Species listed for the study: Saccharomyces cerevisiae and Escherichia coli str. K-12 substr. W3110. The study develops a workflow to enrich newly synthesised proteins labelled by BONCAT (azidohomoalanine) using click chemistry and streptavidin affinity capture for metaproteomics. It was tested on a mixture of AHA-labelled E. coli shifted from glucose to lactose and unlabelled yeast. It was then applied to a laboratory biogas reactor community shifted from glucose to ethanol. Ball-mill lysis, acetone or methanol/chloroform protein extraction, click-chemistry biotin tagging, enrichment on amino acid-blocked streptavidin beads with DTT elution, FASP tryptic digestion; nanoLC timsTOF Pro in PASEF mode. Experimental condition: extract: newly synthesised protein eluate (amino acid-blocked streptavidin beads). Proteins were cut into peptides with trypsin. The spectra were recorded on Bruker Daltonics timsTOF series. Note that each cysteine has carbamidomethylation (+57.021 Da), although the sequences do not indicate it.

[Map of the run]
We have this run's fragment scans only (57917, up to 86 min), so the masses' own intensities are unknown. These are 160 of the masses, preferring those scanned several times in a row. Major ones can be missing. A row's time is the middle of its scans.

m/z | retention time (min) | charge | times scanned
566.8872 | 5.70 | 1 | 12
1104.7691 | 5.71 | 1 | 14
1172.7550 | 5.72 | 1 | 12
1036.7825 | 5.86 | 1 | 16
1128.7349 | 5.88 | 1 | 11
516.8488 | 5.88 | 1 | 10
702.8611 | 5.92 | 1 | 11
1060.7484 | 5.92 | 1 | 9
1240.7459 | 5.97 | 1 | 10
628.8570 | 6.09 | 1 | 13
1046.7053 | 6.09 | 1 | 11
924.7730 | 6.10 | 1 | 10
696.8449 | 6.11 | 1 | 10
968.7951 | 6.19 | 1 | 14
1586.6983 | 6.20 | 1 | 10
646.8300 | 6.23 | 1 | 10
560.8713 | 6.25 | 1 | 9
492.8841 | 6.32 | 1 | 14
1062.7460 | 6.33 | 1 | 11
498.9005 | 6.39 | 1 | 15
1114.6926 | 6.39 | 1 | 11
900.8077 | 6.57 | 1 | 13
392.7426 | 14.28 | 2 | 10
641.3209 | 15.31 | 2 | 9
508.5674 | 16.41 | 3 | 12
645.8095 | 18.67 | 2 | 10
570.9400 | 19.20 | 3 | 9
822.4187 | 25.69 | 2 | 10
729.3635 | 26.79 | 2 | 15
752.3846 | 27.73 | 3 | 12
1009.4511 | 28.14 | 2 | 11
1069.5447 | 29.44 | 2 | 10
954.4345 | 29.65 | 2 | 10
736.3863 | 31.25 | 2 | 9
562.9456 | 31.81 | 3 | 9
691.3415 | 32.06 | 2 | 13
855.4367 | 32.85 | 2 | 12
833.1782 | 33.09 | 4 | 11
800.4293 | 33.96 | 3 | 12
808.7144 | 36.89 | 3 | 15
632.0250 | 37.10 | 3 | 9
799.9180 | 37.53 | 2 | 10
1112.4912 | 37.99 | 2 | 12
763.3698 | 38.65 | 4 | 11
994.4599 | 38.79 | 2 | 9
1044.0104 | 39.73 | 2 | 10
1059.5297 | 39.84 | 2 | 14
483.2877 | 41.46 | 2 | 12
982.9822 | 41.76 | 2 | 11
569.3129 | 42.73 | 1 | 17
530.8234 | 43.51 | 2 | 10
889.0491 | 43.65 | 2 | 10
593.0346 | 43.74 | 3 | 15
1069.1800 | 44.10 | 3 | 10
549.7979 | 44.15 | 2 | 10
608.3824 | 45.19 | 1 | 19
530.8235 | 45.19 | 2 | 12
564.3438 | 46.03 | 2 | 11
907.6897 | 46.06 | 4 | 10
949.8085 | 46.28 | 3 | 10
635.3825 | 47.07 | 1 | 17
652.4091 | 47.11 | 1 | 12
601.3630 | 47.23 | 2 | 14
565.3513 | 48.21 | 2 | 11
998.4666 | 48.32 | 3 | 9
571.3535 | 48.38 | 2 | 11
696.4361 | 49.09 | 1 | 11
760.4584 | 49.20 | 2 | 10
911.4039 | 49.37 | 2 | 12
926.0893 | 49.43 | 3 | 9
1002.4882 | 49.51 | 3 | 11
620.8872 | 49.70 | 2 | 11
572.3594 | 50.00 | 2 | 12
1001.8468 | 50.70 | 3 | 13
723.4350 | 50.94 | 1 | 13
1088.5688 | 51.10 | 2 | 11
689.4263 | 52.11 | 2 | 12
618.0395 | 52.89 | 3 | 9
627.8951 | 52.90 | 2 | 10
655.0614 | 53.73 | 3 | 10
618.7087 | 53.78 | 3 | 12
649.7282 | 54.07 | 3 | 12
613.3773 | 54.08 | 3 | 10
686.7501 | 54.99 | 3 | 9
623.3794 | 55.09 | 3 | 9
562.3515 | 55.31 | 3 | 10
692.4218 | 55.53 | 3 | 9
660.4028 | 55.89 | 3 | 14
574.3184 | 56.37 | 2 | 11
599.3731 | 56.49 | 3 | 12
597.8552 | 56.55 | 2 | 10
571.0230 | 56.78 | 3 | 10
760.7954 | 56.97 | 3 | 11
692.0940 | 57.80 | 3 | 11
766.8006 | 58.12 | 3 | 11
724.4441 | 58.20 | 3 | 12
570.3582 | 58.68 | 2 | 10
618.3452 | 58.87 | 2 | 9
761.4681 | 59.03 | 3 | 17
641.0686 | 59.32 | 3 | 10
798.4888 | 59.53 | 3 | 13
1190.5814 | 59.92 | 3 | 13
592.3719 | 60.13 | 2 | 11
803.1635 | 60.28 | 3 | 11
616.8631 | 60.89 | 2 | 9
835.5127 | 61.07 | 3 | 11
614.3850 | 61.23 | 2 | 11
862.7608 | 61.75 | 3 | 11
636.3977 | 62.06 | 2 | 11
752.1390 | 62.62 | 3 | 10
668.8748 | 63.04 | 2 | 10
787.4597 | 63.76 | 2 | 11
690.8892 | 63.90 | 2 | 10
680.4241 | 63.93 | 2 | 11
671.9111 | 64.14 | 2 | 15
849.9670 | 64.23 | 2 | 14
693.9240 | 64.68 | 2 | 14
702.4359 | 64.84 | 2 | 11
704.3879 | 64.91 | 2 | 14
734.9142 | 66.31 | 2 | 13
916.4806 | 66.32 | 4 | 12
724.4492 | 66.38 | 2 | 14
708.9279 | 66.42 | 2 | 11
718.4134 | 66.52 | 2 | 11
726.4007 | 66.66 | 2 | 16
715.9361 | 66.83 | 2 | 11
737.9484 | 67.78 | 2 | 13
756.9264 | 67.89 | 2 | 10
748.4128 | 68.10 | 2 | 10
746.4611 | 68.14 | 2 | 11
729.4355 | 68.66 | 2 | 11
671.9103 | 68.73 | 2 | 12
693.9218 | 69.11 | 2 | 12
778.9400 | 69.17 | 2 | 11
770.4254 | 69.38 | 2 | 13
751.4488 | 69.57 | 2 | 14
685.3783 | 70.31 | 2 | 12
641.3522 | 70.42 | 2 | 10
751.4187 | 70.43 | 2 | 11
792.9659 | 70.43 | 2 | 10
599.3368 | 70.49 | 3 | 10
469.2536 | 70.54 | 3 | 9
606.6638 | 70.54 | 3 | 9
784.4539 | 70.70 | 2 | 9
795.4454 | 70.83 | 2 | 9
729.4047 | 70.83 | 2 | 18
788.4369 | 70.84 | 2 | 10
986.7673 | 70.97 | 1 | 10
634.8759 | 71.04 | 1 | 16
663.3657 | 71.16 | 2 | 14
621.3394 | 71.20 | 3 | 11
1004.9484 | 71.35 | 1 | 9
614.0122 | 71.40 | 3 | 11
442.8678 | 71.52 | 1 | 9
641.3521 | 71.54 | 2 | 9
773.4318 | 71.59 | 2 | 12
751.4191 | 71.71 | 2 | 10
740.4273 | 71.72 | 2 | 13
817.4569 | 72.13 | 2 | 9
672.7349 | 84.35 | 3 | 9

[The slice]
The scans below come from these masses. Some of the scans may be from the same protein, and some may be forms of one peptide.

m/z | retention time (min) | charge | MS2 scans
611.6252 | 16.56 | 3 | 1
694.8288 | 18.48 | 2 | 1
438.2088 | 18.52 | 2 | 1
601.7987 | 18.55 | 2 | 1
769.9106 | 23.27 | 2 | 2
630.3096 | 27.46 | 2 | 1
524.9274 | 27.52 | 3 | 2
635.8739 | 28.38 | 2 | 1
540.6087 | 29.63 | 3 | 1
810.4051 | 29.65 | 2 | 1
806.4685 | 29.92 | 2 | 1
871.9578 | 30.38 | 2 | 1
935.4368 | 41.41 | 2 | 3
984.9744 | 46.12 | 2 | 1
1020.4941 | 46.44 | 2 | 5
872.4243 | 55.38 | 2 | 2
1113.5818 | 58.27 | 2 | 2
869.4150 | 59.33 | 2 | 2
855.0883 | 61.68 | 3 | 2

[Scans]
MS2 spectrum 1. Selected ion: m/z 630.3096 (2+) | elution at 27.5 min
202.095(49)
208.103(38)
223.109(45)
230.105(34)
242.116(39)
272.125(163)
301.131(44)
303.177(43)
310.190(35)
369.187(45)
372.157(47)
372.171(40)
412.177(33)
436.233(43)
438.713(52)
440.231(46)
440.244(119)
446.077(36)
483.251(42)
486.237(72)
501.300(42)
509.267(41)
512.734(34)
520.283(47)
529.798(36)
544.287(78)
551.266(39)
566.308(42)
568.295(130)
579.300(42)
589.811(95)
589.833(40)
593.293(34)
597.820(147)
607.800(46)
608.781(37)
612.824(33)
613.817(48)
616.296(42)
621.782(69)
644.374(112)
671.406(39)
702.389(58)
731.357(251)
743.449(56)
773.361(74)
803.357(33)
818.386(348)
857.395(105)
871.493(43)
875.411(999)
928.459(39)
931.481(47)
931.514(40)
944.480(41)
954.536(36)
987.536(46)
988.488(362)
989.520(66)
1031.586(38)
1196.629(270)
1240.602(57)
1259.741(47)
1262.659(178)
Fragment matches: y8 = 875.41, y9 = 988.49, y7 = 818.39, y6 = 731.36, b3 = 272.13, y5 = 568.30, y8-H2O = 857.40, y10++ = 544.29, y9-NH3++ = 486.24, y4 = 440.23, y3 = 303.18, y5-NH3 = 551.27, y11-NH3++ = 593.29, b8-NH3 = 803.36
Match: GDVLGSYQHGAR [99%]
Source protein: Elongation factor Ts (tsf, P0A6P3)

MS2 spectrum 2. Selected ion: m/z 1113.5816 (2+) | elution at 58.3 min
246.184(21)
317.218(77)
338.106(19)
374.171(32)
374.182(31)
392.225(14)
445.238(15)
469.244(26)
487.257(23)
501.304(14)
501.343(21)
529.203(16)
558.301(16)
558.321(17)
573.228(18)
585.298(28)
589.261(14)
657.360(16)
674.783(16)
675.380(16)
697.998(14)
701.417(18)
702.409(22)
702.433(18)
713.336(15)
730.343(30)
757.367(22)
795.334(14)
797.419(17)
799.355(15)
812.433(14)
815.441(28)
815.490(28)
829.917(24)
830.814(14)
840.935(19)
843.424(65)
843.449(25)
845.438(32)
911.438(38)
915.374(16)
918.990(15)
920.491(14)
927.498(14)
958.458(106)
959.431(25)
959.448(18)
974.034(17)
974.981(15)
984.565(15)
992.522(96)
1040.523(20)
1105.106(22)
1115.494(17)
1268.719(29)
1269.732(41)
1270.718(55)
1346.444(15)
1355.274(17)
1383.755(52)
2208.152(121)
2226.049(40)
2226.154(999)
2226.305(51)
Fragment matches: precursor = 2226.15, b9 = 958.46, y3 = 317.22, b8 = 843.42, y13 = 1383.76, y12 isotope = 1269.73, b3 = 374.17, b7 = 730.34, y12 = 1268.72, y8 = 815.49, b4-H2O = 469.24, b4 = 487.26, y7 = 702.41, y2 = 246.18, y5 = 501.34, b5 = 558.30
Match: EMLIADGIDPNELLNSLAAVK [99%]
Source protein: DNA-binding protein H-NS (hns, P0ACG0)

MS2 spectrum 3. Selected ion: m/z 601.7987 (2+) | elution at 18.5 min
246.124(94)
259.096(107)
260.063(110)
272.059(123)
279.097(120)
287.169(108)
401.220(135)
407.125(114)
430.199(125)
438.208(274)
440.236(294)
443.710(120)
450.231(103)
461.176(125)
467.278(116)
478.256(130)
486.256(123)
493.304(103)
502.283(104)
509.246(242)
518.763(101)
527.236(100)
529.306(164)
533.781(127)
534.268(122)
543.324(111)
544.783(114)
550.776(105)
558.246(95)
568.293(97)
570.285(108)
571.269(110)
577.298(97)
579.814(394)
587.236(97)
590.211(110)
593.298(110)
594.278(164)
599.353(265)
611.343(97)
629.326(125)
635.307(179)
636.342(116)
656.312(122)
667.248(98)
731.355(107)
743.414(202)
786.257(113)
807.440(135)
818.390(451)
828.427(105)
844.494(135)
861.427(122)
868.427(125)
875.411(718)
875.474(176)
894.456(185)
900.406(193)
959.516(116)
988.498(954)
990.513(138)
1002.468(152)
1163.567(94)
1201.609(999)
Relative to scan 1, this peptide measures about 57.02 Da lighter. Recurring here: scan 1's y4, y5, y6, y7, y8 and y9.
Fragment matches: y9 = 988.50, y8 = 875.41, y7 = 818.39, y4 = 440.24, y8++ = 438.21, b8 = 900.41, b6 = 635.31, y6 = 731.36, y5 = 568.29
Match: DVLGSYQHGAR [99%]
Source protein: Elongation factor Ts (tsf, P0A6P3)

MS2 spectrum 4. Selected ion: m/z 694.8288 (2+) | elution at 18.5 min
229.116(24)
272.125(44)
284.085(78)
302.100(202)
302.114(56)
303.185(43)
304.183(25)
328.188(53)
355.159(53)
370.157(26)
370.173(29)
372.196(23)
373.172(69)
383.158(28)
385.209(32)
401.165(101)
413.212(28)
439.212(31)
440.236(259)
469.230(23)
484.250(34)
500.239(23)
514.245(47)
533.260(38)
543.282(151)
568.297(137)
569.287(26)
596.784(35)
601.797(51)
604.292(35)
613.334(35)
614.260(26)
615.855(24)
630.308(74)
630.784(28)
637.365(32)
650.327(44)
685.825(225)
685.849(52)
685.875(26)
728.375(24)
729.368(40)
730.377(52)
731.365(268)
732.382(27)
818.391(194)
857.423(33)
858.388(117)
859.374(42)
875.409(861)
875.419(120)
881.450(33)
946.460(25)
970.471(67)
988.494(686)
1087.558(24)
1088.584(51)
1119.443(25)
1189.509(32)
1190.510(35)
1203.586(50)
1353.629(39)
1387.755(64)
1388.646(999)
Compared with scan 1, this peptide measures about 129.04 Da heavier. Recurring here: that scan's y4, y5, y6, y7, y8 and y9. Moved by the same mass: that scan's b3 to 401.17 (b4 here).
Fragment matches: precursor = 1388.65, y8 = 875.41, y9 = 988.49, y6 = 731.37, y4 = 440.24, precursor-H2O++ = 685.83, b3 = 302.10, y7 = 818.39, y5 = 568.30, y8-NH3 = 858.39, b4 = 401.17, b3-H2O = 284.09, y12++ = 630.31, a4 = 373.17, y9-H2O = 970.47, DVL internal = 328.19, y11++ = 601.80, b5 = 514.25, GDV internal = 272.13, GDVL internal = 385.21, b4-H2O = 383.16, y10 = 1087.56
Match: EGDVLGSYQHGAR [99%]
Source protein: Elongation factor Ts (tsf, P0A6P3)

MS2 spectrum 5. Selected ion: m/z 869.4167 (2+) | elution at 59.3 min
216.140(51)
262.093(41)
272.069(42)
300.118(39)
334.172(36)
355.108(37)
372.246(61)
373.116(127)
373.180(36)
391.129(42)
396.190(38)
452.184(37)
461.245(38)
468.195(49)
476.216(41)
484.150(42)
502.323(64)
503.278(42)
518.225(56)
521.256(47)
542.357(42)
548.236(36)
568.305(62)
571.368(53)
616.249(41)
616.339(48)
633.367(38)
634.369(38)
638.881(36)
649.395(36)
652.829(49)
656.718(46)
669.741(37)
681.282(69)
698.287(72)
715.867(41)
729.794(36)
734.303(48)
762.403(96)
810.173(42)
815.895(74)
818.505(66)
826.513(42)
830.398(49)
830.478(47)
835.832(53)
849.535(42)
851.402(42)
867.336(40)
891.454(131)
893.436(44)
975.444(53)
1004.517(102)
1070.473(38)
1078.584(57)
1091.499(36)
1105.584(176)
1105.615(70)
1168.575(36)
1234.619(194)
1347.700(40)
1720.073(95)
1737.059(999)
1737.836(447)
Fragment matches: precursor = 1737.84, y10 = 1234.62, y9 = 1105.58, y7 = 891.45, b3-H2O = 373.12, y8 = 1004.52, y6 = 762.40, y4 = 502.32, y5-NH3 = 616.34, b6 = 734.30, b2-H2O = 272.07, b3 = 391.13, y12-H2O++ = 715.87, y11 = 1347.70, y5 = 633.37
Match: ECTLETLEEMLEKL [99%]
Source protein: DNA-binding protein H-NS (hns, P0ACG0)

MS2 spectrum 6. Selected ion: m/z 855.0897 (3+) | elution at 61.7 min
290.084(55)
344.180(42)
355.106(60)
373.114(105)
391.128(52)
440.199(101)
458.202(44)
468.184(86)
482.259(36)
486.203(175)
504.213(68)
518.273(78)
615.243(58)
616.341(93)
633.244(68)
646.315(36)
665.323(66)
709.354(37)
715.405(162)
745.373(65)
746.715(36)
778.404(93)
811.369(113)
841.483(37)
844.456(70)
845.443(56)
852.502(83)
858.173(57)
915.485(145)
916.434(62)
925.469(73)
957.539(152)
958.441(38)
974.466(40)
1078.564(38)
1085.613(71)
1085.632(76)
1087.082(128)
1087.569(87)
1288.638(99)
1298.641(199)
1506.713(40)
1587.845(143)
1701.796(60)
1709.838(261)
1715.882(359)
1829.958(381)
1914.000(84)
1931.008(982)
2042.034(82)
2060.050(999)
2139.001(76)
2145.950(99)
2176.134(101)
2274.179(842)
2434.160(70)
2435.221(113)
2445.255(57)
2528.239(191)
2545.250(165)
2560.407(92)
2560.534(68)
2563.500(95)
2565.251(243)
Relative to scan 5, this peptide measures about 825.43 Da heavier. The peaks in common include that scan's b3. Shifted by that mass: that scan's y6 to 1587.85 (y13 here), y8 to 1829.96 (y15 here), y9 to 1931.01 (y16 here), y10 to 2060.05 (y17 here).
Fragment matches: y17 = 2060.05, y16 = 1931.01, y19 = 2274.18, y15 = 1829.96, b4-H2O = 486.20, y6 = 715.41, y8 = 957.54, y15++ = 915.49, y13 = 1587.85, y18++ = 1087.08, b3-H2O = 373.11, y5 = 616.34, y16-NH3 = 1914.00, y17-H2O = 2042.03, y9 = 1085.63, y7 = 844.46, b5 = 633.24, b4 = 504.21, b15-NH3++ = 916.43, b14-H2O = 1701.80, b5-H2O = 615.24, b2 = 290.08, b3 = 391.13, TLE internal = 344.18, b16++ = 974.47, y18-NH3++ = 1078.56
Match: ECTLETLEEMLEKLEVVVNER [99%]
Source protein: DNA-binding protein H-NS (hns, P0ACG0)

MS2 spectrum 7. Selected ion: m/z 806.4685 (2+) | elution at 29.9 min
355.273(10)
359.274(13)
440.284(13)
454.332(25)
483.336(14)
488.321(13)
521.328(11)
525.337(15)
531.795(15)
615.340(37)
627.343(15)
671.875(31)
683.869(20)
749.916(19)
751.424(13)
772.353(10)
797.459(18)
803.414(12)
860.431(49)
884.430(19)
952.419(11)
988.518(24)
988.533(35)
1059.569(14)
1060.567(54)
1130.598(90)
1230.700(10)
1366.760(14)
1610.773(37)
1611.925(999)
Fragment matches: precursor = 1611.93, y11 = 1130.60, y8 = 860.43, y12++ = 615.34, y9 = 988.53, y13++ = 671.88, b14++ = 683.87, y15++ = 749.92, precursor-H2O++ = 797.46, b13++ = 627.34, b14 = 1366.76, y10 = 1059.57, y7 = 803.41
Match: IGVLVAAKGADEELVK [99%]
Source protein: Elongation factor Ts (tsf, P0A6P3)

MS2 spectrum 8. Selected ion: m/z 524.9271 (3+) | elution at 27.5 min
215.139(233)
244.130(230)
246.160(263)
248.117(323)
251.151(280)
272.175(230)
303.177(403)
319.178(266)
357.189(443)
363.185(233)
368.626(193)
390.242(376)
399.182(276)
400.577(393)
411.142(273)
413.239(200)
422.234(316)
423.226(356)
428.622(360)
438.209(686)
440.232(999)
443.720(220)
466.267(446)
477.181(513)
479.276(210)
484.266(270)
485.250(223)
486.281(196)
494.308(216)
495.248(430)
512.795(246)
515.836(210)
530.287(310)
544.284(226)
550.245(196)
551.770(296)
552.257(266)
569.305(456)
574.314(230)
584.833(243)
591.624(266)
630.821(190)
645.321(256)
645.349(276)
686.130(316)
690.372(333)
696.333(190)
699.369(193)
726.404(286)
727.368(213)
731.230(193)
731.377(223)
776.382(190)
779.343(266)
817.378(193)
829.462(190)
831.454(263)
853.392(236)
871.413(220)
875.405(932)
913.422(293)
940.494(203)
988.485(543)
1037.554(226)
Relative to scan 4, the neutral mass is about 184.12 Da heavier. Shared peaks include that scan's y4, y8 and y9.
Fragment matches: y4 = 440.23, y8 = 875.41, y8++ = 438.21, y9 = 988.49, y3 = 303.18, y2 = 246.16, y10++ = 544.28
Match: ALEGDVLGSYQHGAR [75%]; another sequence or form [25%]
Source protein: Elongation factor Ts (tsf, P0A6P3), if the peptide is right

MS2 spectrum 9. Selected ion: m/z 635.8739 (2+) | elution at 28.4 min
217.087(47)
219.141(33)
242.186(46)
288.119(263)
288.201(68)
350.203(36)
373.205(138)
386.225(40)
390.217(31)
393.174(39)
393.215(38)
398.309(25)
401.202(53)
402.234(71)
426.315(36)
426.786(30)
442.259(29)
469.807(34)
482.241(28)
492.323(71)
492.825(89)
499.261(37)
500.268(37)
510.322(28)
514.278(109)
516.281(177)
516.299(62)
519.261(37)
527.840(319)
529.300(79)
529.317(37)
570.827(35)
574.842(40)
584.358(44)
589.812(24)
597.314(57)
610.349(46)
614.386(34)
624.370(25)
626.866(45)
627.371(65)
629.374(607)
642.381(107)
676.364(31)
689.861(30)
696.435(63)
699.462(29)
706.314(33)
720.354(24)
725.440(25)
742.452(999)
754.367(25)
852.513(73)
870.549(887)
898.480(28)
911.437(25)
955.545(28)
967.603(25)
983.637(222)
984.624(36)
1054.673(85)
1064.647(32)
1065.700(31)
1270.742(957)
Fragment matches: y6 = 742.45, precursor = 1270.74, y7 = 870.55, y5 = 629.37, y9++ = 527.84, b3 = 288.12, y8 = 983.64, y4 = 516.28, a4 = 373.21, b6 = 642.38, y9 = 1054.67, b5 = 529.30, y8++ = 492.32, y2 = 288.20, precursor-NH3++ = 627.37, b4 = 401.20, LK internal = 242.19, precursor-H2O++ = 626.87, y4-NH3 = 499.26, a6 = 614.39, b6-H2O = 624.37, y6-NH3 = 725.44
Match: SEALKILNNIR [99%]
Source protein: DNA-binding protein H-NS (hns, P0ACG0)

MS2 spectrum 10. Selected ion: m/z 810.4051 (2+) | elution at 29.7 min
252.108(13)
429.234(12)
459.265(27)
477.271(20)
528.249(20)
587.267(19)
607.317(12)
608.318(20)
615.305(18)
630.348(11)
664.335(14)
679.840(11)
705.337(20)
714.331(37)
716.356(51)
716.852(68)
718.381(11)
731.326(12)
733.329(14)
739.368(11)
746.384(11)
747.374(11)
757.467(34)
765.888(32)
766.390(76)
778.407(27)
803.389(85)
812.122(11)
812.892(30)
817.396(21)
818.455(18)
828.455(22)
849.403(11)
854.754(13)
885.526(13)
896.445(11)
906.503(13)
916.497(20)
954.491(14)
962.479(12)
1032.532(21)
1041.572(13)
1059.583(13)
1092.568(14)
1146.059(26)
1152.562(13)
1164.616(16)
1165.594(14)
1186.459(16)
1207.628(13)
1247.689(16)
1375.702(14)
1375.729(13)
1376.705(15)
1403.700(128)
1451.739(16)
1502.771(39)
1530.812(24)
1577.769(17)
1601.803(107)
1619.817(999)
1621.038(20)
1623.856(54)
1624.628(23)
Fragment matches: precursor = 1619.82, b13++ isotope = 716.85, b13++ = 716.36, b7 = 714.33, b14++ = 765.89, y7 = 778.41, y11 = 1247.69, b10 = 1092.57, y8 = 906.50, y13++ = 746.38
Match: GADEELVKHIAMHVA [80%]; another sequence or form [20%]
Source protein: Elongation factor Ts (tsf, P0A6P3), if the peptide is right

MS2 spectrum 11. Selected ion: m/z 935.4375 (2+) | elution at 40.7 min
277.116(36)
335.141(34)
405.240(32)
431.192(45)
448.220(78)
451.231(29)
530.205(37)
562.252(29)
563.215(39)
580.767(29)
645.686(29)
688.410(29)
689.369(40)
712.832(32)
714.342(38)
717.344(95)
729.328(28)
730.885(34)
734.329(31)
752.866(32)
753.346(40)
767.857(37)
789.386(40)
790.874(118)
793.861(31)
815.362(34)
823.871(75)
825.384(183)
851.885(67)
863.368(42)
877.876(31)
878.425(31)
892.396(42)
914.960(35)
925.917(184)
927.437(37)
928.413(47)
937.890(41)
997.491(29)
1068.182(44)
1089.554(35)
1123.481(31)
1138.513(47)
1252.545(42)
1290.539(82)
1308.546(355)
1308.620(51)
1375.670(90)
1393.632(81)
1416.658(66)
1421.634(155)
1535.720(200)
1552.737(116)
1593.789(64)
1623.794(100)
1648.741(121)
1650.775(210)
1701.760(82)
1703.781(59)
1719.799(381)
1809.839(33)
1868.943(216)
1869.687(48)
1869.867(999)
Fragment matches: precursor = 1869.87, b14++ = 790.87, b13++ = 717.34, b13-NH3 = 1416.66, y15 = 1593.79, y12 = 1308.62, y10 = 1138.51, y8-H2O = 863.37, b7-H2O = 714.34, b2 = 277.12, b5 = 562.25
Match: FEVGEGIEKVETDFAAE [55%]; another sequence or form [45%]
Source protein: Elongation factor Ts (tsf, P0A6P3), if the peptide is right

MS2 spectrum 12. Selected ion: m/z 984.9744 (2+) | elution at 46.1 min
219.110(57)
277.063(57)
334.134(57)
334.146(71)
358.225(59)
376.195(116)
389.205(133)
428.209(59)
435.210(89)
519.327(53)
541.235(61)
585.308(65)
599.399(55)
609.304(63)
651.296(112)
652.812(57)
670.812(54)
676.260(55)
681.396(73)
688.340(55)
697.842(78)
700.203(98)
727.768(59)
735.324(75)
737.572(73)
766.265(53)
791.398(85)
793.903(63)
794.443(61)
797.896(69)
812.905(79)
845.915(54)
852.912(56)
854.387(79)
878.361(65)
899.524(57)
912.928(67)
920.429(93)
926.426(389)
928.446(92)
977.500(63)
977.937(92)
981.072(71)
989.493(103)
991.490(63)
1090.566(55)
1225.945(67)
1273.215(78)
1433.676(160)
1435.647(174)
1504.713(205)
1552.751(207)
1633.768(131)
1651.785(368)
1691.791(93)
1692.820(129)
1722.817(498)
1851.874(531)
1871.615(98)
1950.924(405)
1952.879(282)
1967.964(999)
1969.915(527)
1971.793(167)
Fragment matches: b17 = 1851.87, b16 = 1722.82, b17++ = 926.43, b15 = 1651.79, b13 = 1433.68, y4 = 389.21, b15-H2O = 1633.77, y16 = 1692.82, y6 = 651.30, b9 = 989.49, b11++ = 609.30, b16-H2O++ = 852.91
Match: FEVGEGIEKVETDFAAEV [99%]
Source protein: Elongation factor Ts (tsf, P0A6P3)

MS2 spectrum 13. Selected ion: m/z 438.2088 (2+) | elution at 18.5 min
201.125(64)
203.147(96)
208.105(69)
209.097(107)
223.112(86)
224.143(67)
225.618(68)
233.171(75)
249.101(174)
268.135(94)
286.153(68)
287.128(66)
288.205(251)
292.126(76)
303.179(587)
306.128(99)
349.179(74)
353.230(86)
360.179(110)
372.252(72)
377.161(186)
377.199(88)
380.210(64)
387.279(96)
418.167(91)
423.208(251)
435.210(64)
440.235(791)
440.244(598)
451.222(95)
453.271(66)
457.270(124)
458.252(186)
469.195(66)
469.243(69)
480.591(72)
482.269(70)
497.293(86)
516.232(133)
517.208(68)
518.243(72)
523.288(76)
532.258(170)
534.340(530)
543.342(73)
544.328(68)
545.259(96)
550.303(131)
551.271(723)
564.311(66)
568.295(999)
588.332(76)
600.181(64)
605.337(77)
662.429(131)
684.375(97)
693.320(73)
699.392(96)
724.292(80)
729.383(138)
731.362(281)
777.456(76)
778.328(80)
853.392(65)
Compared with scan 3, this peptide measures about 327.18 Da lighter. Recurring here: that scan's y4, y5 and y6.
Fragment matches: y5 = 568.30, y4 = 440.24, y5-NH3 = 551.27, y3 = 303.18, y6 = 731.36, y4-NH3 = 423.21, b4-H2O = 418.17, y3-NH3 = 286.15, b5++ = 287.13
Match: GSYQHGAR [98%]
Source protein: Elongation factor Ts (tsf, P0A6P3)

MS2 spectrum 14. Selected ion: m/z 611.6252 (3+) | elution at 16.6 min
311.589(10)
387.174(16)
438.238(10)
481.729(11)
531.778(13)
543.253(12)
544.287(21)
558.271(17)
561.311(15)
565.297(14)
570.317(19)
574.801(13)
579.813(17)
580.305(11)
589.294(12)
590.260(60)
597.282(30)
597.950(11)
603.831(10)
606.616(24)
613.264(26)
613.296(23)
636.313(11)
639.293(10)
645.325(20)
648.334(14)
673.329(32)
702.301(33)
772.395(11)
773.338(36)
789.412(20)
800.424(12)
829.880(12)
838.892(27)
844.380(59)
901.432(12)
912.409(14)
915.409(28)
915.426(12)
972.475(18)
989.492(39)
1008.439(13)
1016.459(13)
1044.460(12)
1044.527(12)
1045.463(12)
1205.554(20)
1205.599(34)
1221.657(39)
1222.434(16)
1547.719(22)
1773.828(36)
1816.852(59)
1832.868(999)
Fragment matches: precursor = 1832.87, b8 = 844.38, y8 = 989.49, b7 = 773.34, b6 = 702.30, y5-NH3 = 673.33, b9 = 915.41, y15++ = 838.89, b5-H2O = 613.26, y14 = 1547.72, y4-NH3 = 544.29, y6 = 789.41, y12++ = 645.33, y8-NH3 = 972.48, b7++ = 387.17, y4 = 561.31, a10 = 1016.46, y7-NH3 = 901.43, b10 isotope = 1045.46, b15++ = 829.88, b10 = 1044.46, y12-H2O++ = 636.31, y6-NH3 = 772.40
Match: REEESAAAAEVEERTR [99%]
Source protein: DNA-binding protein H-NS (hns, P0ACG0)

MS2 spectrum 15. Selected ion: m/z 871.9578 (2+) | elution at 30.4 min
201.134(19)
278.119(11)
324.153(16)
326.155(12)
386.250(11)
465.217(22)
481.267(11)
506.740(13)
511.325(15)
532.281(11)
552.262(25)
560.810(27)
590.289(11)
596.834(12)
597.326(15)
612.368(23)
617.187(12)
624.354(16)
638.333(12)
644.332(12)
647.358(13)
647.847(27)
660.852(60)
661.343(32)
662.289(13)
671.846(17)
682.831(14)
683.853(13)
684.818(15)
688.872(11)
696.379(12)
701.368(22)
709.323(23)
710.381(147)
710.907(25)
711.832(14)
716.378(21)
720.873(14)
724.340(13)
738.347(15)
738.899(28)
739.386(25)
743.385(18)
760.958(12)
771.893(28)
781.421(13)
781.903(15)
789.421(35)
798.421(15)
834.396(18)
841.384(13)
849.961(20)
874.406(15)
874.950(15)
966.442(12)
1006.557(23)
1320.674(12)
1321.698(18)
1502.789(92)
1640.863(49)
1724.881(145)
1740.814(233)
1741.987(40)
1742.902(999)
Fragment matches: precursor = 1742.90, b13++ = 710.38, b14-H2O = 1502.79, b12++ = 660.85, b15++ = 789.42, y14++ = 771.89, b10++ = 560.81, y5 = 552.26, b6 = 612.37, b9 = 1006.56, b13-H2O++ = 701.37, y13++ = 743.39, y3 = 324.15, y8 = 874.41, b12 = 1320.67, b5-H2O = 481.27
Match: TVGQLLKEHNAEVTGF [99%]
Source protein: Elongation factor Ts (tsf, P0A6P3)

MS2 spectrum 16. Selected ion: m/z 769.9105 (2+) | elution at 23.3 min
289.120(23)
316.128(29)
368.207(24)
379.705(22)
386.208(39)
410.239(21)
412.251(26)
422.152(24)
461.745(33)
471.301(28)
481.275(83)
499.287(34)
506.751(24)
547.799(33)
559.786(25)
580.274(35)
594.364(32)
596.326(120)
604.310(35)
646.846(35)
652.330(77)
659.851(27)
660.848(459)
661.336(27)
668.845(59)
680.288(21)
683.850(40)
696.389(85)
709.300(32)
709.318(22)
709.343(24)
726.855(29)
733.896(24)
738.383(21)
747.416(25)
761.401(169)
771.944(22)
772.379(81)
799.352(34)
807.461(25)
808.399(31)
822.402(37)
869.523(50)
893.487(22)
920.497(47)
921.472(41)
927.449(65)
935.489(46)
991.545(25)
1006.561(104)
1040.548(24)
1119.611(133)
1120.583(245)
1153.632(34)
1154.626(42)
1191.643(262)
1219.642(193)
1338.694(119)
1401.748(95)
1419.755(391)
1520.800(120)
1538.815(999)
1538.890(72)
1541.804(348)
Fragment matches: precursor = 1538.82, b12++ = 660.85, b13 = 1419.76, b11 = 1191.64, precursor-NH3++ = 761.40, b11++ = 596.33, y12 = 1338.69, b9 = 1006.56, b13-H2O = 1401.75, b5-H2O = 481.28, b12-NH3++ = 652.33, y8 = 927.45, b8 = 869.52, y10 isotope = 1154.63, b4 = 386.21, y10 = 1153.63, b5 = 499.29, y7 = 799.35, b6-H2O = 594.36, y12-NH3++ = 661.34, y9 = 1040.55
Match: TVGQLLKEHNAEVT [99%]
Source protein: Elongation factor Ts (tsf, P0A6P3)

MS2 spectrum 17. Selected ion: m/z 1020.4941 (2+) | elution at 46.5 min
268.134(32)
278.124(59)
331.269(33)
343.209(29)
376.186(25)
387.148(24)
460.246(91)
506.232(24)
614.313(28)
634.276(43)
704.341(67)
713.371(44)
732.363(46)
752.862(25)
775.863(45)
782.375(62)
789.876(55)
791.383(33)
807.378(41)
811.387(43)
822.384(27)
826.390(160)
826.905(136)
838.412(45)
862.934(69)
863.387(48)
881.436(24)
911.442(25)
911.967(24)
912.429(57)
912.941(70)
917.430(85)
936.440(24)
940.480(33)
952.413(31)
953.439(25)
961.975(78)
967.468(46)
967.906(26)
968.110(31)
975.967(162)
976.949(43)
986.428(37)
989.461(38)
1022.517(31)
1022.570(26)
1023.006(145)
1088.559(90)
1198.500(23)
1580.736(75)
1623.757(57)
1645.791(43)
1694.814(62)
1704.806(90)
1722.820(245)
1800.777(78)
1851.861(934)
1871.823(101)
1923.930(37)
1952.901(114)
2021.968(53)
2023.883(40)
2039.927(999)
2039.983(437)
Compared with scan 12, this peptide measures about 71.04 Da heavier. Shared peaks include scan 12's b16 and b17. Shifted by that mass: scan 12's y4 to 460.25 (y5 here).
Fragment matches: b17 = 1851.86, precursor = 2039.98, b16 = 1722.82, b18++ = 975.97, b15++ = 826.39, y5 = 460.25, b10 = 1088.56, b16-H2O = 1704.81, b17-H2O++ = 917.43, b14 = 1580.74, b14-NH3++ = 782.38, a16 = 1694.81, b7 = 732.36, b18-NH3++ = 967.47, y9 = 952.41, b3 = 376.19
Match: FEVGEGIEKVETDFAAEVA [75%]; another sequence or form [25%]
Source protein: Elongation factor Ts (tsf, P0A6P3), if the peptide is right

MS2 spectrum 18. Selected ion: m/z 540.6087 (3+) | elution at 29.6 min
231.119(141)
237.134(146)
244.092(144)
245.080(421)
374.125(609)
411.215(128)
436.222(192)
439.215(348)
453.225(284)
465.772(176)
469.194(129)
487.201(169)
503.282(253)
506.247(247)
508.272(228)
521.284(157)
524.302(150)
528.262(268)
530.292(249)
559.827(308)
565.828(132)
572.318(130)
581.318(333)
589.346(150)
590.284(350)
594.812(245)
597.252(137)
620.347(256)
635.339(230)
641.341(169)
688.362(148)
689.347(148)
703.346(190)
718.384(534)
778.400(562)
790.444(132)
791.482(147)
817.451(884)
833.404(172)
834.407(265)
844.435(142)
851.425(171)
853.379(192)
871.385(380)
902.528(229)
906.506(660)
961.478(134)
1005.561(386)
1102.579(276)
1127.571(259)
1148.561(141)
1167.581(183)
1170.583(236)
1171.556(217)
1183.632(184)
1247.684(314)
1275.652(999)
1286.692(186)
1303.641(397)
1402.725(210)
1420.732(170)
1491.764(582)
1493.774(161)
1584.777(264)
Fragment matches: y8 = 906.51, y13 = 1491.76, y7 = 778.40, y9 = 1005.56, y11 = 1247.68, y10++ = 559.83, HIAM internal = 453.23, y5 = 528.26, y9++ = 503.28, y6 = 641.34, DEEL internal = 487.20, b3 = 244.09, b6-H2O = 597.25, b9-H2O = 961.48
Match: GADEELVKHIAMHVA [99%]
Source protein: Elongation factor Ts (tsf, P0A6P3)

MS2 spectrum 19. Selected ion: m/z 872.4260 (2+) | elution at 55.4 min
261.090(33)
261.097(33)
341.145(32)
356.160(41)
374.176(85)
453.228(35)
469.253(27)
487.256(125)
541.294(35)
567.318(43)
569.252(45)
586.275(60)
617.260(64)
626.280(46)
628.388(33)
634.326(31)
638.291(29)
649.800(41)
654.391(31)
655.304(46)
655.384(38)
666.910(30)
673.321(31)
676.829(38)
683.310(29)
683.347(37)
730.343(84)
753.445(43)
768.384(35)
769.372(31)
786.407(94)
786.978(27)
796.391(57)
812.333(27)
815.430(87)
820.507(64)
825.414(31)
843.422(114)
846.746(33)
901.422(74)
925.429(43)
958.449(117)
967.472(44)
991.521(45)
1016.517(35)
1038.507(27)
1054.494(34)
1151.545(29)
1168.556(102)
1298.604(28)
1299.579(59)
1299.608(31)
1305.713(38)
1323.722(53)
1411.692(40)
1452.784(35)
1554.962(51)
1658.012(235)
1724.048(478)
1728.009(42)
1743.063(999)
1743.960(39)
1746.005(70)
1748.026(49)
Compared with scan 2, this peptide measures about 482.31 Da lighter. Shared peaks include that scan's b3, b4, b7, b8 and b9. Moved by the same mass: scan 2's y12 to 786.41 (y7 here).
Fragment matches: b4 = 487.26, b9 = 958.45, b8 = 843.42, y11-H2O = 1168.56, y7 = 786.41, a8 = 815.43, b3 = 374.18, b7 = 730.34, y8 = 901.42, b6-H2O = 655.30, b3-H2O = 356.16, b13 = 1411.69, y7-H2O = 768.38, y10-NH3 = 1054.49, b2 = 261.09, PNE internal = 341.15, b12 isotope = 1299.61, y7-NH3 = 769.37, b8-H2O = 825.41, b6 = 673.32, b11-H2O = 1151.55, b12 = 1298.60, b4-H2O = 469.25
Match: EMLIADGIDPNELLNS [99%]
Source protein: DNA-binding protein H-NS (hns, P0ACG0)

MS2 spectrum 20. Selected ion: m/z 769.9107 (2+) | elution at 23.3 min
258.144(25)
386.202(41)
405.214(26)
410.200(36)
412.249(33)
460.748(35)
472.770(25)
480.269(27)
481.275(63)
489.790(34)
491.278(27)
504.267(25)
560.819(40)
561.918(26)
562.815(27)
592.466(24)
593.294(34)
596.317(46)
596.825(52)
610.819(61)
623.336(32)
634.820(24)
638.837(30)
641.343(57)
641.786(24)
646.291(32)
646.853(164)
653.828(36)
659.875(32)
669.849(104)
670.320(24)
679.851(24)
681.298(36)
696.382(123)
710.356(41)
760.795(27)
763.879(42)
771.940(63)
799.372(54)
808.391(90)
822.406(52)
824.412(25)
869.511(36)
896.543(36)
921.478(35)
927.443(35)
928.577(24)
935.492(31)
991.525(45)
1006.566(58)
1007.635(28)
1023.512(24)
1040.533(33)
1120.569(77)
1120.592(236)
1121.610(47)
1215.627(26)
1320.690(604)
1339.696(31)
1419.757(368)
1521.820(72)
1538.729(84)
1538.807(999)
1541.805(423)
The same precursor as scan 16 and at about the same time. Shared peaks include that scan's b4, b8, b9, b11++, b13, y8 and y9.
Fragment matches: precursor = 1538.81, b12 = 1320.69, b13 = 1419.76, b10 = 1120.59, y12++ = 669.85, b5-H2O = 481.28, b9 = 1006.57, y11++ = 641.34, y7 = 799.37, b11++ = 596.32, b4 = 386.20, b10++ = 560.82, b8 = 869.51, y8 = 927.44, y9 = 1040.53, b3 = 258.14, y9-NH3 = 1023.51, y6 = 670.32
Match: TVGQLLKEHNAEVT [99%]
Source protein: Elongation factor Ts (tsf, P0A6P3)

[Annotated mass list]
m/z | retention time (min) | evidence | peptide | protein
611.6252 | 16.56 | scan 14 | REEESAAAAEVEERTR | hns
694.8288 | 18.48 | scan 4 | EGDVLGSYQHGAR | tsf
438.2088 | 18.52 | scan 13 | GSYQHGAR | tsf
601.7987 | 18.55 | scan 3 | DVLGSYQHGAR | tsf
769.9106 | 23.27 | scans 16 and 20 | TVGQLLKEHNAEVT | tsf
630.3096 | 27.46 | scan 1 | GDVLGSYQHGAR | tsf
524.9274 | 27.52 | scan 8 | ALEGDVLGSYQHGAR (uncertain) | tsf, if the peptide is right
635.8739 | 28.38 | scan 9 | SEALKILNNIR | hns
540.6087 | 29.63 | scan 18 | GADEELVKHIAMHVA | tsf
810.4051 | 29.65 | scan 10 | GADEELVKHIAMHVA (uncertain) | tsf, if the peptide is right
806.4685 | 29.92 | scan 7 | IGVLVAAKGADEELVK | tsf
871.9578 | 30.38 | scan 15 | TVGQLLKEHNAEVTGF | tsf
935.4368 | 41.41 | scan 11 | FEVGEGIEKVETDFAAE (uncertain) | tsf, if the peptide is right
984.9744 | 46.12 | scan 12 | FEVGEGIEKVETDFAAEV | tsf
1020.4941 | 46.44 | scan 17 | FEVGEGIEKVETDFAAEVA (uncertain) | tsf, if the peptide is right
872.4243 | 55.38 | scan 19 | EMLIADGIDPNELLNS | hns
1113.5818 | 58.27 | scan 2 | EMLIADGIDPNELLNSLAAVK | hns
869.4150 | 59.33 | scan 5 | ECTLETLEEMLEKL | hns
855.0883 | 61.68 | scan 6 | ECTLETLEEMLEKLEVVVNER | hns

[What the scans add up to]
- Scans 1, 3, 4, 7, 12, 13, 15, 16, 18 and 20: 9 peptides of Elongation factor Ts (tsf, P0A6P3). These scans cover residues 139-174, 241-256 and 259-276 of its 283 residues. Scans 8, 10, 11 and 17 may belong here too.
- Scans 2, 5, 6, 9, 14 and 19: 6 peptides of DNA-binding protein H-NS (hns, P0ACG0). These scans cover residues 2-12, 20-56 and 63-83 of its 137 residues.